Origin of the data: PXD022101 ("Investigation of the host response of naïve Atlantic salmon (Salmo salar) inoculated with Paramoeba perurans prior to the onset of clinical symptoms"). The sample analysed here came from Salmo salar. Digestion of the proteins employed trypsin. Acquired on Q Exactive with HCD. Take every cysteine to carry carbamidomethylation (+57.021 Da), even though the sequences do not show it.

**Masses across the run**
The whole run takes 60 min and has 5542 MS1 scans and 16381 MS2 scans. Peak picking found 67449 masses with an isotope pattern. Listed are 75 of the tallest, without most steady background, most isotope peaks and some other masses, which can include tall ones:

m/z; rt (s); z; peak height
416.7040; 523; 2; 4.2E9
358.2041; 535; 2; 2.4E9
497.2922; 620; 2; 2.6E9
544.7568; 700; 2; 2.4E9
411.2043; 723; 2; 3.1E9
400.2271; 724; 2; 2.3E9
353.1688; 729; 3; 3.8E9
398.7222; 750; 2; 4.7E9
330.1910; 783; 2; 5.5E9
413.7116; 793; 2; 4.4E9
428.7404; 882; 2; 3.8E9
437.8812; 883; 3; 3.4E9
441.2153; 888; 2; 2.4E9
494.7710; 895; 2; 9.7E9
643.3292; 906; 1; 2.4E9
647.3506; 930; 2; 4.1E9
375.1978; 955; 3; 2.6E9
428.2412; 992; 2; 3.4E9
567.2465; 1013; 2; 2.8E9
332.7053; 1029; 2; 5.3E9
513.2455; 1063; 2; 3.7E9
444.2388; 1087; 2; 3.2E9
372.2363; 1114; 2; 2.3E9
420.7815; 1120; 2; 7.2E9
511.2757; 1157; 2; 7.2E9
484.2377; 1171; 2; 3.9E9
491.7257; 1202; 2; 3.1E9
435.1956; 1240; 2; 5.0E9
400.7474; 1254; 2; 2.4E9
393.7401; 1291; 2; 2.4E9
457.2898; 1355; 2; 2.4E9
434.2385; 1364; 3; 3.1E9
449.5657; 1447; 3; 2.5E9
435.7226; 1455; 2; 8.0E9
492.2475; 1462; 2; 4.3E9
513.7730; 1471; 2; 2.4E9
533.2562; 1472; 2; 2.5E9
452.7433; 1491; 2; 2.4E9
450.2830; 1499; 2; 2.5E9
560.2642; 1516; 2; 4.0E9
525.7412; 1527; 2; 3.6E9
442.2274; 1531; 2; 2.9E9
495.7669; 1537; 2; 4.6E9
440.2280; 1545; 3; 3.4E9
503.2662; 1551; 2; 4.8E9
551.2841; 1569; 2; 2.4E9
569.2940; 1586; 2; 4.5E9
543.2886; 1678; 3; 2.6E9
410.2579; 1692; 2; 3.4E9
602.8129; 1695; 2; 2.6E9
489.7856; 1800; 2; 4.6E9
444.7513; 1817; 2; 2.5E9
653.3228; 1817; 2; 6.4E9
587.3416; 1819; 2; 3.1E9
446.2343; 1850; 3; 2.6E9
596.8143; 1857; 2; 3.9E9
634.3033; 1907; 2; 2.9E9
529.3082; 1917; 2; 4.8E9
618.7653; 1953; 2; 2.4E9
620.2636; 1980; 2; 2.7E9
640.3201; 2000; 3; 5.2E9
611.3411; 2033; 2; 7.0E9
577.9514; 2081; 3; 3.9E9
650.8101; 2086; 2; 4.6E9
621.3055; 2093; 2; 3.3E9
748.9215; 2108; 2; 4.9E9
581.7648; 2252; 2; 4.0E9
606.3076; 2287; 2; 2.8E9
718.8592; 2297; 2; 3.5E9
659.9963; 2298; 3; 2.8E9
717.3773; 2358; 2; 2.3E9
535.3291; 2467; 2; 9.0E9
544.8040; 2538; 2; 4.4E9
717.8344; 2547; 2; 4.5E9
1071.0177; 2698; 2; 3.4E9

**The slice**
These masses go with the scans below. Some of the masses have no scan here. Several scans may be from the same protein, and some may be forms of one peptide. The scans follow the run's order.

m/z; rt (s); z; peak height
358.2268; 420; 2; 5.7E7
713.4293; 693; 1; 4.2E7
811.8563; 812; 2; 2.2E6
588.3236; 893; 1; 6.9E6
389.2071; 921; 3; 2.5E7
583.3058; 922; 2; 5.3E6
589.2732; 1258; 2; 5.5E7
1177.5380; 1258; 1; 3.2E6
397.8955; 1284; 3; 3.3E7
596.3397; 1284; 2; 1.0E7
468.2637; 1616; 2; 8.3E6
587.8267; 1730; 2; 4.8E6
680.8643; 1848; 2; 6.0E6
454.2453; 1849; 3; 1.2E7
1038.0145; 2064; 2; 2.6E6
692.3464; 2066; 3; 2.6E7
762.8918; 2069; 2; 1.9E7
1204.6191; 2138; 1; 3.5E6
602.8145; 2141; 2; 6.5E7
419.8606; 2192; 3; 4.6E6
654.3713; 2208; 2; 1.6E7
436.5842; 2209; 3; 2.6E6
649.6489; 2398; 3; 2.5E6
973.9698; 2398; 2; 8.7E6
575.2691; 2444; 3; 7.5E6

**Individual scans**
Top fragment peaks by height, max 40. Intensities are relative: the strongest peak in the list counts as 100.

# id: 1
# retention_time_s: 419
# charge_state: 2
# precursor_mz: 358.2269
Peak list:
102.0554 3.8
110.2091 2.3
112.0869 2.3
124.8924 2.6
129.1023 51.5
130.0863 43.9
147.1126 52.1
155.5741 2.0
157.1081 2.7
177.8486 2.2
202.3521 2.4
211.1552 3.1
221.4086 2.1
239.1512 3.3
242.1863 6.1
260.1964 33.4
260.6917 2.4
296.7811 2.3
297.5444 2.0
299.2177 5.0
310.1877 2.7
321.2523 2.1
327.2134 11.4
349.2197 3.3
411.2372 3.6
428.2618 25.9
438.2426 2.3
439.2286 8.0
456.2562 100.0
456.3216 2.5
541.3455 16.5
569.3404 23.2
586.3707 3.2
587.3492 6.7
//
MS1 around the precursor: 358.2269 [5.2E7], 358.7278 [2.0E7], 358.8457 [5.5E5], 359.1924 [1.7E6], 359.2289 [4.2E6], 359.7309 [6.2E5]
Candidate peptides: {"KAGAQLK": 0.85, "other": 0.15}
Source protein: Protein FAM217B (fam217ba, A0A1S3MDS1)
Peaks accounted for: y1-H2O 129.10, y1-NH3 130.09, y1 147.11, b3-H2O 239.15, y2-H2O 242.19, y2 260.20, b4-H2O 310.19, parent-H2O^2 349.22, a5 428.26, b5-H2O 438.24, b5-NH3 439.23, b5 456.26, a6 541.35, b6 569.34, y6 587.35

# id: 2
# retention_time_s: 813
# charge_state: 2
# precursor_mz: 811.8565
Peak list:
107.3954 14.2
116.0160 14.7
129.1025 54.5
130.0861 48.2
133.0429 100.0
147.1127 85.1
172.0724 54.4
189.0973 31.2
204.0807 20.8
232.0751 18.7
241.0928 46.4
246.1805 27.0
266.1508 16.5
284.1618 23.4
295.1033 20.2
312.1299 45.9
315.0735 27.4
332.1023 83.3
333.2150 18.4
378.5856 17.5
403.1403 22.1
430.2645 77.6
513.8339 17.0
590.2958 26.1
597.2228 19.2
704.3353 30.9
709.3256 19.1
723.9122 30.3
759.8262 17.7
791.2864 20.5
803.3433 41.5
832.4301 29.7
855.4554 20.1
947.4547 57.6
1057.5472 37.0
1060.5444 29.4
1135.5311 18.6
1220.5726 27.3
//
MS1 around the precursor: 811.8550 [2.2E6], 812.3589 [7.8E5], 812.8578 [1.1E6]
Candidate peptides: {"NGCACIDKNCPSVK": 0.99}
Source protein: Complement C3 (LOC106569365, A0A1S3LZ12)
Peaks accounted for: y1-H2O 129.10, y1-NH3 130.09, imm C(cam) 133.04, y1 147.11, b2 172.07, int CA-CO 204.08, int CA 232.08, y2 246.18, int PSV-H2O 266.15, int PSV 284.16, b3-NH3 315.07, b3 332.10, y3 333.22, b4 403.14, y4 430.26, y5 590.30, b10^2 597.22, y6 704.34, b7 791.29, parent-NH3^2 803.34, y7 832.43, y8 947.45, y9 1060.54, y10 1220.57

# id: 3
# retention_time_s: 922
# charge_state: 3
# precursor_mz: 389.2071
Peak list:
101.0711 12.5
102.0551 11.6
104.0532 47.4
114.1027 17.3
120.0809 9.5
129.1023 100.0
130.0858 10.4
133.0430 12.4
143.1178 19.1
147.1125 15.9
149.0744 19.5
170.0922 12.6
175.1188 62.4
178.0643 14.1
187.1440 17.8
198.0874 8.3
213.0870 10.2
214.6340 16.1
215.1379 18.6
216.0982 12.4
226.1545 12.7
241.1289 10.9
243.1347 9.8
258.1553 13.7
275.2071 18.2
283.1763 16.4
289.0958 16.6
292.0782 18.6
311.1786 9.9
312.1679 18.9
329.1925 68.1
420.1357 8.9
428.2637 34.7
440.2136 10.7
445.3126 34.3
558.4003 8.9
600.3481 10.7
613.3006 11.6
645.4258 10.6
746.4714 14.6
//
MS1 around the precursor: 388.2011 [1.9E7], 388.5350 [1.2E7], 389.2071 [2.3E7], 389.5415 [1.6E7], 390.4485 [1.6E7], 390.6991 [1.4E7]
Candidate peptides: {"MCQTSLGLKK": 0.99}
Source protein: Complement C3 (LOC106569365, A0A1S3LZ12)
Peaks accounted for: imm Q 101.07, imm M 104.05, y1-H2O 129.10, y1-NH3 130.09, imm C(cam) 133.04, y1 147.11, y2 275.21, b2 292.08, b3 420.14, y4 445.31, y5 558.40, y6 645.43, y7 746.47

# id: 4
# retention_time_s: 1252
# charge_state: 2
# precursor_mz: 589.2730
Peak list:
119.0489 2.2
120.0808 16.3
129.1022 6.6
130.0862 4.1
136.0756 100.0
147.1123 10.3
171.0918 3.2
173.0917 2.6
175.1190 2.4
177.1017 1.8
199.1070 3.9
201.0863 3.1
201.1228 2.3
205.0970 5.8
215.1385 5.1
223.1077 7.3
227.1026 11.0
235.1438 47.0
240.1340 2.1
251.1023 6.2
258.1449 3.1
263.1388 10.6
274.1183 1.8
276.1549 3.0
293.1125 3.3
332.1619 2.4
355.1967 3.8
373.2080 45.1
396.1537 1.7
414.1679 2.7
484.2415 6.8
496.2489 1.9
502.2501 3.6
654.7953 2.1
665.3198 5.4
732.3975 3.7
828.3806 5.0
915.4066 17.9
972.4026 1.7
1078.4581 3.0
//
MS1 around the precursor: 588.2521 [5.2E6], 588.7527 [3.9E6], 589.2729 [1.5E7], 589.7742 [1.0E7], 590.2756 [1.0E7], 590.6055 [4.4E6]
Candidate peptides: {"VYSYYEPEK": 0.99}
Source protein: Complement C3 (LOC106569365, A0A1S3LZ12)
Peaks accounted for: y1-H2O 129.10, y1-NH3 130.09, imm Y 136.08, y1 147.11, int EP-CO 199.11, int YS-CO 223.11, int EP 227.10, a2 235.14, int YS 251.10, y2-H2O 258.14, b2 263.14, y2 276.15, int YE 293.11, b3-H2O 332.16, y3-H2O 355.20, y3 373.21, int YSY-H2O 396.15, int YSY 414.17, y4-H2O 484.24, y4 502.25, y5 665.32, y6 828.38, y7 915.41

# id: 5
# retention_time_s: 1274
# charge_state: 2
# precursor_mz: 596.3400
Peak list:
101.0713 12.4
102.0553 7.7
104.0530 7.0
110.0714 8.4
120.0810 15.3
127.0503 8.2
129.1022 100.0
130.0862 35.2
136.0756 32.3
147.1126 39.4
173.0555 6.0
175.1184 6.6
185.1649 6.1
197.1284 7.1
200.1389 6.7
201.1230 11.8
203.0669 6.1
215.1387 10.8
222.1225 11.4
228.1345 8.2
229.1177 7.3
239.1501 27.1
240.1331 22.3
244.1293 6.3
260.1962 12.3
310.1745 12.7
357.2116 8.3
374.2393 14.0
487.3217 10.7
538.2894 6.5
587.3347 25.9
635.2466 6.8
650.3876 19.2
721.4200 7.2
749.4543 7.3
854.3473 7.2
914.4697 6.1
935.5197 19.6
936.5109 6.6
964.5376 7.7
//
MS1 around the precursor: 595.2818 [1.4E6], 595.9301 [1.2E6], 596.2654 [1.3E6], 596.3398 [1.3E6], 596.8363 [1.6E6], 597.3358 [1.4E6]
Candidate peptides: {"QKGEVYINLK": 0.99}
Source protein: Complement C3 (LOC106569365, A0A1S3LZ12)
Peaks accounted for: a1 101.07, imm E 102.06, y1-H2O 129.10, y1-NH3 130.09, imm Y 136.08, y1 147.11, int IN-CO 200.14, int EV-CO 201.12, int IN 228.13, int EV 229.12, b2-H2O 239.15, b2-NH3 240.13, y2 260.20, y3-NH3 357.21, y3 374.24, y4 487.32, parent-H2O^2 587.33, y5 650.39, y6 749.45, b8-H2O 914.47, y8 935.52

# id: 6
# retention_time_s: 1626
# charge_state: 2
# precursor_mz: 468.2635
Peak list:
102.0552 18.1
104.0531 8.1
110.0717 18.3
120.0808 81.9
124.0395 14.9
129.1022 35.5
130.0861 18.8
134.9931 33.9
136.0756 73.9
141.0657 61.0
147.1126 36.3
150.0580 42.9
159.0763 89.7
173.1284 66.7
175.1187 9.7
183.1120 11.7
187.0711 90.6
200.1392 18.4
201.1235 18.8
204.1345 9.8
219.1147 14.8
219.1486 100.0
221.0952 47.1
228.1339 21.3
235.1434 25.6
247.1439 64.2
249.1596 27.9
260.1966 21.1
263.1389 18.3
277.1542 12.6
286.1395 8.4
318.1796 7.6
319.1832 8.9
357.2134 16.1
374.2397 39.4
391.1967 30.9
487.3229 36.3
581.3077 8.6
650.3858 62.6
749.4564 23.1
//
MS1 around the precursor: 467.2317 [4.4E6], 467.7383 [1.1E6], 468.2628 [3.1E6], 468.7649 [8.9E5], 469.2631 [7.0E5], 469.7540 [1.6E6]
Against scan 5, this peptide measures about 256.15 Da lighter. Shared peaks include scan 5's y1, y2, y3, y4, y5 and y6.
Candidate peptides: {"GEVYINLK": 0.99}
Source protein: Complement C3 (LOC106569365, A0A1S3LZ12)
Peaks accounted for: imm E 102.06, y1-H2O 129.10, y1-NH3 130.09, imm Y 136.08, y1 147.11, a2 159.08, b2 187.07, y2 260.20, b3 286.14, y3-NH3 357.21, y3 374.24, int YIN 391.20, y4 487.32, y5 650.39, y6 749.46

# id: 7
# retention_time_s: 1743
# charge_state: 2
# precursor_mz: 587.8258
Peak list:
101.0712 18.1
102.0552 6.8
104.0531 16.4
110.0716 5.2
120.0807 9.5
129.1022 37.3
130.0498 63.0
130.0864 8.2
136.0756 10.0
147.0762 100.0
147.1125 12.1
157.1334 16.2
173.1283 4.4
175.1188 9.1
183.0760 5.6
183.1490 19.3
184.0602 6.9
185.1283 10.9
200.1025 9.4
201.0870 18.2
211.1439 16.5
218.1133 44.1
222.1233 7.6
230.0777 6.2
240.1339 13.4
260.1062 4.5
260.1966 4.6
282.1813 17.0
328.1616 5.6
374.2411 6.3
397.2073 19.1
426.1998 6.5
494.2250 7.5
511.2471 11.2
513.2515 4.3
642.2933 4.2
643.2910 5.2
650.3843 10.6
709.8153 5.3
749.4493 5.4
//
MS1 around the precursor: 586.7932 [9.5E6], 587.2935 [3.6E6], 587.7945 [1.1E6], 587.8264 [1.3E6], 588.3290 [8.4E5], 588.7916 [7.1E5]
Relative to scan 5, the neutral mass is about 17.03 Da lighter. The peaks in common include that scan's y1, y2, y3, y5 and y6.
Candidate peptides: {"[-17.0265]-QKGEVYINLK": 0.90}
Source protein: Complement C3 (LOC106569365, A0A1S3LZ12)
Peaks accounted for: imm Q 101.07, imm E 102.06, y1-H2O 129.10, y1-NH3 130.09, imm Y 136.08, y1 147.11, b2-H2O 222.12, b2 240.13, y2 260.20, y3 374.24, b4 426.20, y5 650.38, y6 749.45

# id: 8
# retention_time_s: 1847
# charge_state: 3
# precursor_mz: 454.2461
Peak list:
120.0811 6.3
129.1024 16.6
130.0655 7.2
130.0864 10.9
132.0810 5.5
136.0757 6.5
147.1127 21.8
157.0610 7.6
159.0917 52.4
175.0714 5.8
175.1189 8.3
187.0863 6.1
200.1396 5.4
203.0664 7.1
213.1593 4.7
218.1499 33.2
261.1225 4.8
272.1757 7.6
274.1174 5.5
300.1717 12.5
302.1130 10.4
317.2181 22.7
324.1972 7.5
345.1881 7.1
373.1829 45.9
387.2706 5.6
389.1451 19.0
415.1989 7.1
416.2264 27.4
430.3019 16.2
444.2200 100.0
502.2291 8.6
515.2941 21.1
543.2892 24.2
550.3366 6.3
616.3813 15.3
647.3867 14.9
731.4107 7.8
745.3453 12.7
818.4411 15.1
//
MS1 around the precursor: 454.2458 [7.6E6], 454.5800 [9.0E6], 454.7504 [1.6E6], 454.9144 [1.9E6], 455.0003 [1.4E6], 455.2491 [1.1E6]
Candidate peptides: {"RSEAVSDWLVAK": 0.99}
Source protein: Complement C3 (LOC106569365, A0A1S3LZ12)
Peaks accounted for: y1-H2O 129.10, y1-NH3 130.09, y1 147.11, imm W 159.09, int SD-CO 175.07, y2-H2O 200.14, int SD 203.07, int LV 213.16, y2 218.15, int WL-CO 272.18, int DW-CO 274.12, int WL 300.17, int DW 302.11, y3 317.22, a3 345.19, b3 373.18, int SDW 389.15, int DWL 415.20, a4 416.23, y4 430.30, b4 444.22, int SDWL 502.23, a5 515.29, b5 543.29, y5 616.38, y6 731.41, b7 745.35, y7 818.44

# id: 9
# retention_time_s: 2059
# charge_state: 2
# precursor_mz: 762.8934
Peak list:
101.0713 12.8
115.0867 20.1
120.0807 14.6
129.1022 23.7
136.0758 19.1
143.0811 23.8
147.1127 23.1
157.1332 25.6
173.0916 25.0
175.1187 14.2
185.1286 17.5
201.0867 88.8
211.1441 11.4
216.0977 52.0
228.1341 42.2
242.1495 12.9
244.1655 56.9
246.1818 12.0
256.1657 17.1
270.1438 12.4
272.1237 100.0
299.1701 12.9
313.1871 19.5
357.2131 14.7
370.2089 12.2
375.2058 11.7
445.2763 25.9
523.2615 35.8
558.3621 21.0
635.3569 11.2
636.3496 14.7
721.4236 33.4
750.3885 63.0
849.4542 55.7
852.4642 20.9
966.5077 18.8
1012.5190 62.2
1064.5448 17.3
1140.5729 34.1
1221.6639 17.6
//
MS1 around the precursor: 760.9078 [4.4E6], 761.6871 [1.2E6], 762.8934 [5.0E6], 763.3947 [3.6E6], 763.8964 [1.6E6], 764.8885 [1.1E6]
Candidate peptides: {"AEALQYVNLGYQR": 0.99}
Source protein: Complement C3 (LOC106569365, A0A1S3LZ12)
Peaks accounted for: imm Q 101.07, imm Y 136.08, int AL-CO 157.13, a2 173.09, y1 175.12, int AL 185.13, b2 201.09, int NL 228.13, int LQ 242.15, b3 272.12, int ALQ 313.19, y4 523.26, y5 636.35, y6 750.39, y7 849.45, y8 1012.52, y9 1140.57

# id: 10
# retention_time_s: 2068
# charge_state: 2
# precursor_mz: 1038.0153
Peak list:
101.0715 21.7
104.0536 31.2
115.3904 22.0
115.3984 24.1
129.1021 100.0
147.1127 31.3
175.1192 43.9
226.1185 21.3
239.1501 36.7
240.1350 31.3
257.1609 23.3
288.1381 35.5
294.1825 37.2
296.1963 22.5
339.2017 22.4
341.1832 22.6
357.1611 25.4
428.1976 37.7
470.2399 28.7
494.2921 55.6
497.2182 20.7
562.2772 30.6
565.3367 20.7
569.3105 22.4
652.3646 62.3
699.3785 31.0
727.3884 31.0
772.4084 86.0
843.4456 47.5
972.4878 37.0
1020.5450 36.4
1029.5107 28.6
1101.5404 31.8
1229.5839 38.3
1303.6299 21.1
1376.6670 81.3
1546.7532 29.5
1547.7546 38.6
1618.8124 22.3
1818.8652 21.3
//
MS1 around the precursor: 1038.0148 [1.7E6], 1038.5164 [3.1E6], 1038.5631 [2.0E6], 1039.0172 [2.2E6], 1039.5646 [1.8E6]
Candidate peptides: {"KQNSAGIFQEEAPINSWR": 0.99}
Source protein: Complement C3 (LOC106569365, A0A1S3LZ12)
Peaks accounted for: imm Q 101.07, y1 175.12, b2-H2O 239.15, b2-NH3 240.14, b2 257.16, y4 562.28, b7 699.38, y6 772.41, y7 843.45, y8 972.49, parent-NH3^2 1029.51, y9 1101.54, y10 1229.58, b12 1303.63, y11 1376.67, y13 1546.75, y13 13C 1547.75, y16 1818.87

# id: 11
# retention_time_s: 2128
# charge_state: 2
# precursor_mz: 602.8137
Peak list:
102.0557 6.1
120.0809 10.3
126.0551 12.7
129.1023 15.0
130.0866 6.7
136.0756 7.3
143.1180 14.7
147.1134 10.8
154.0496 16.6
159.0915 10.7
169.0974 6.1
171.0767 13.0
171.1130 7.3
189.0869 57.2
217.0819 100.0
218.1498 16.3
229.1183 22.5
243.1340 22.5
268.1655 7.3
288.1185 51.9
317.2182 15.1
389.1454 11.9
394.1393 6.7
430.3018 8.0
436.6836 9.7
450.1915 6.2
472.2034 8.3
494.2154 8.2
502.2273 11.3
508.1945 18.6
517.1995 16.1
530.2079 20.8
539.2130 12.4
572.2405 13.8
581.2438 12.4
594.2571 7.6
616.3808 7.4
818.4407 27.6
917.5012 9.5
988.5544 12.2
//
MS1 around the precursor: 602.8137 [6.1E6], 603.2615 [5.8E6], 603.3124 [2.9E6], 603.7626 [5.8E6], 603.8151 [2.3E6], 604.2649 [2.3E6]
Compared with scan 8, the neutral mass is about 156.10 Da lighter. The peaks in common include scan 8's y1, y2, y3, y4, y5 and y7. Shifted by that mass: scan 8's b3 to 217.08 (b2 here), b4 to 288.12 (b3 here).
Candidate peptides: {"SEAVSDWLVAK": 0.99}
Source protein: Complement C3 (LOC106569365, A0A1S3LZ12)
Peaks accounted for: imm E 102.06, y1-H2O 129.10, y1-NH3 130.09, int AV-CO 143.12, y1 147.11, imm W 159.09, int AV 171.11, a2 189.09, b2 217.08, y2 218.15, b3 288.12, y3 317.22, int SDW 389.15, y4 430.30, int SDWL 502.23, y5 616.38, y7 818.44, y8 917.50, y9 988.55

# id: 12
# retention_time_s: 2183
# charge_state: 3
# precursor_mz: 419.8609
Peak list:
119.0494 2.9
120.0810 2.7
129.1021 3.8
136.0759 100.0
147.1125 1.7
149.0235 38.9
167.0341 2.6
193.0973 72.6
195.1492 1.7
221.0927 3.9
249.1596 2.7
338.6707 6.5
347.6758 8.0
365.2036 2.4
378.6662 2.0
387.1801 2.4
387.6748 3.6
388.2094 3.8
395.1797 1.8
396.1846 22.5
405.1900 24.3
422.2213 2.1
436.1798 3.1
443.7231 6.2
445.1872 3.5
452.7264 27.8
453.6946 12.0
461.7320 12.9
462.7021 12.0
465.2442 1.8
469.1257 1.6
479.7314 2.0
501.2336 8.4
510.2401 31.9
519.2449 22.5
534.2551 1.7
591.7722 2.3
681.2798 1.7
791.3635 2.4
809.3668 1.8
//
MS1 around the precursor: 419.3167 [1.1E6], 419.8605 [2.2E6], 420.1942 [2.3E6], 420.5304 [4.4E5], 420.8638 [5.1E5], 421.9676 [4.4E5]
Candidate peptides: not identified

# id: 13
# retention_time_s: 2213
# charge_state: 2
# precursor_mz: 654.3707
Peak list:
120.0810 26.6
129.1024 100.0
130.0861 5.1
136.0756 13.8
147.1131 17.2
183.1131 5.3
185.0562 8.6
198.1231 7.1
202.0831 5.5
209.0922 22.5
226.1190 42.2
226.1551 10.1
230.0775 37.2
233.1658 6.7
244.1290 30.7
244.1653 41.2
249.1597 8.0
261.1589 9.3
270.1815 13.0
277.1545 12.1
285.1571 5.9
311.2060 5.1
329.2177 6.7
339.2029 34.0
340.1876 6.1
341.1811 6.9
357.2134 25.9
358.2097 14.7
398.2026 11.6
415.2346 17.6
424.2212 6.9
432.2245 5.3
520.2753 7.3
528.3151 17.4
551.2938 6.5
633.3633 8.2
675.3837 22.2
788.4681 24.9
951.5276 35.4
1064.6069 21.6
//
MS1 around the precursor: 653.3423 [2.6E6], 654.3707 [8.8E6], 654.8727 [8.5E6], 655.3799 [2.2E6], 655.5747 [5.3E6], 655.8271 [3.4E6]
Candidate peptides: {"DKLYLFIGNPK": 0.99}
Source protein: Complement C3 (LOC106569365, A0A1S3LZ12)
Peaks accounted for: imm F 120.08, y1-H2O 129.10, y1-NH3 130.09, imm Y 136.08, y1 147.11, b2-H2O 226.12, y2-H2O 226.16, int LF-CO 233.17, b2 244.13, y2 244.17, int LY-CO 249.16, int LF 261.16, int LY 277.15, int IGN 285.16, a3 329.22, b3-H2O 339.20, b3-NH3 340.19, y3-NH3 341.18, b3 357.21, y3 358.21, y4-NH3 398.20, y4 415.23, int YLF 424.22, int FIGN 432.22, b4 520.28, y5 528.32, b5 633.36, y6 675.38, y7 788.47, y8 951.53, y9 1064.61

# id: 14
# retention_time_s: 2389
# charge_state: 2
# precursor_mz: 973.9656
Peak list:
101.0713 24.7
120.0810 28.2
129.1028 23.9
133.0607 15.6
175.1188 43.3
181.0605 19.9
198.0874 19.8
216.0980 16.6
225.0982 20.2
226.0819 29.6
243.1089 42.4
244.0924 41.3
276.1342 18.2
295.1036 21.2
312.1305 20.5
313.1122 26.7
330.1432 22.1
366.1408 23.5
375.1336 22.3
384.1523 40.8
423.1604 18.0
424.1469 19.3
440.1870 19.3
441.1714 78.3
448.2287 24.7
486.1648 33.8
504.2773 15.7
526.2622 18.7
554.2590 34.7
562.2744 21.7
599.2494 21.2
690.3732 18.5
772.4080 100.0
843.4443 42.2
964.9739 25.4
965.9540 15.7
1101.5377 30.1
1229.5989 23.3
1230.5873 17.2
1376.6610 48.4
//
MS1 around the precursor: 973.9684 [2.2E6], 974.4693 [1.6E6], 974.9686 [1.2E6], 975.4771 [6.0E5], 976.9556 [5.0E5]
Against scan 10, the neutral mass is about 128.10 Da lighter. The peaks in common include that scan's y1, y4, y6, y7, y9, y10 and y11.
Candidate peptides: {"QNSAGIFQEEAPINSWR": 0.99}
Source protein: Complement C3 (LOC106569365, A0A1S3LZ12)
Peaks accounted for: a1 101.07, imm F 120.08, y1 175.12, int SAG-H2O 198.09, int SAG 216.10, b2-H2O 225.10, b2-NH3 226.08, b2 243.11, int FQ 276.13, b3-H2O 312.13, b3-NH3 313.11, b3 330.14, b4-NH3 384.15, b5-H2O 440.19, b5-NH3 441.17, y3 448.23, b6-NH3 554.26, y4 562.27, y6 772.41, y7 843.44, parent-H2O^2 964.97, y9 1101.54, y10 1229.60, y11 1376.66

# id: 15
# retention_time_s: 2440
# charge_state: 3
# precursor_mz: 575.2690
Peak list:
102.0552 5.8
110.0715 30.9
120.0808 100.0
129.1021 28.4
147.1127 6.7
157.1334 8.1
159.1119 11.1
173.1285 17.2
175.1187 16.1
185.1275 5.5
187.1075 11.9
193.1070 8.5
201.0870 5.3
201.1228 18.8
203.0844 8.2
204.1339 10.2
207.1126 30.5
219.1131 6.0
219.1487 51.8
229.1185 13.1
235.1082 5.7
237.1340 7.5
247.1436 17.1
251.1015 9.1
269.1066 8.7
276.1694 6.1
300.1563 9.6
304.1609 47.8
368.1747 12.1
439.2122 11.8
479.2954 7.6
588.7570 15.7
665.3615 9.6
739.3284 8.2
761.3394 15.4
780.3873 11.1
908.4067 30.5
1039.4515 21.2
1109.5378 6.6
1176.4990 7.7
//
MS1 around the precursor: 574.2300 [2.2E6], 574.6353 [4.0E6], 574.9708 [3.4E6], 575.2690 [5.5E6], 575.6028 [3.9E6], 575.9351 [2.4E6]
Candidate peptides: {"VFAMVHMFGGVEDER": 0.99}
Source protein: Complement C3 (LOC106569365, A0A1S3LZ12)
Peaks accounted for: imm E 102.06, imm H 110.07, imm F 120.08, y1 175.12, int AM 203.08, int FA 219.11, a2 219.15, int VE 229.12, int VH 237.13, b2 247.14, int HM 269.11, y2 304.16, int MVH 368.17, int AMVH 439.21, y10^2 588.76, y13^2 739.33, y7 761.34, y8 908.41, y9 1039.45, y10 1176.50
Another precursor seems to contribute: LSVEALDTLDGEFKGK, 3+, precursor 574.64. Ions: y1 147.11, b2 201.12, y2 204.13, y4 479.30, y6 665.36, y7 780.39, y10 1109.54

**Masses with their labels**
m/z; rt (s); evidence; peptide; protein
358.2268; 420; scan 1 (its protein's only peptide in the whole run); KAGAQLK; fam217ba (rests on one peptide)
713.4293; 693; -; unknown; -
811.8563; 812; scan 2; NGCACIDKNCPSVK; Complement C3 (A0A1S3LZ12)
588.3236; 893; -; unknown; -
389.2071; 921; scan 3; MCQTSLGLKK; Complement C3 (A0A1S3LZ12)
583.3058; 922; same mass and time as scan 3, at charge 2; MCQTSLGLKK; Complement C3 (A0A1S3LZ12)
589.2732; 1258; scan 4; VYSYYEPEK; Complement C3 (A0A1S3LZ12)
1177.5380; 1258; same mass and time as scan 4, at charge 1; VYSYYEPEK; Complement C3 (A0A1S3LZ12)
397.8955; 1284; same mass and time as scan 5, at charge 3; QKGEVYINLK; Complement C3 (A0A1S3LZ12)
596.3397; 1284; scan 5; QKGEVYINLK; Complement C3 (A0A1S3LZ12)
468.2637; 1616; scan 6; GEVYINLK; Complement C3 (A0A1S3LZ12)
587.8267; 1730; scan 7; [-17.0265]-QKGEVYINLK; Complement C3 (A0A1S3LZ12)
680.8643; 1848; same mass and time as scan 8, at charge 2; RSEAVSDWLVAK; Complement C3 (A0A1S3LZ12)
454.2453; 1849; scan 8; RSEAVSDWLVAK; Complement C3 (A0A1S3LZ12)
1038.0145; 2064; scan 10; KQNSAGIFQEEAPINSWR; Complement C3 (A0A1S3LZ12)
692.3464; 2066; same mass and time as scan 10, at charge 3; KQNSAGIFQEEAPINSWR; Complement C3 (A0A1S3LZ12)
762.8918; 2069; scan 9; AEALQYVNLGYQR; Complement C3 (A0A1S3LZ12)
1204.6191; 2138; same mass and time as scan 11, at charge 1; SEAVSDWLVAK; Complement C3 (A0A1S3LZ12)
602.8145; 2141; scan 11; SEAVSDWLVAK; Complement C3 (A0A1S3LZ12)
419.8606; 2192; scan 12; unknown; -
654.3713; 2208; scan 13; DKLYLFIGNPK; Complement C3 (A0A1S3LZ12)
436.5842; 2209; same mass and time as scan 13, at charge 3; DKLYLFIGNPK; Complement C3 (A0A1S3LZ12)
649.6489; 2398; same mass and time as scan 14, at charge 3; QNSAGIFQEEAPINSWR; Complement C3 (A0A1S3LZ12)
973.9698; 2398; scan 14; QNSAGIFQEEAPINSWR; Complement C3 (A0A1S3LZ12)
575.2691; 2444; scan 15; VFAMVHMFGGVEDER; Complement C3 (A0A1S3LZ12)

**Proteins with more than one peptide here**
- Scans 2, 3, 4, 5, 6, 7, 8, 9, 10, 11, 13, 14 and 15: 12 peptides of Complement C3 (LOC106569365, A0A1S3LZ12). These scans cover residues 943-952, 1027-1039, 1070-1084, 1095-1112, 1230-1241, 1468-1476, 1498-1511 and 1579-1599 of its 1642 residues.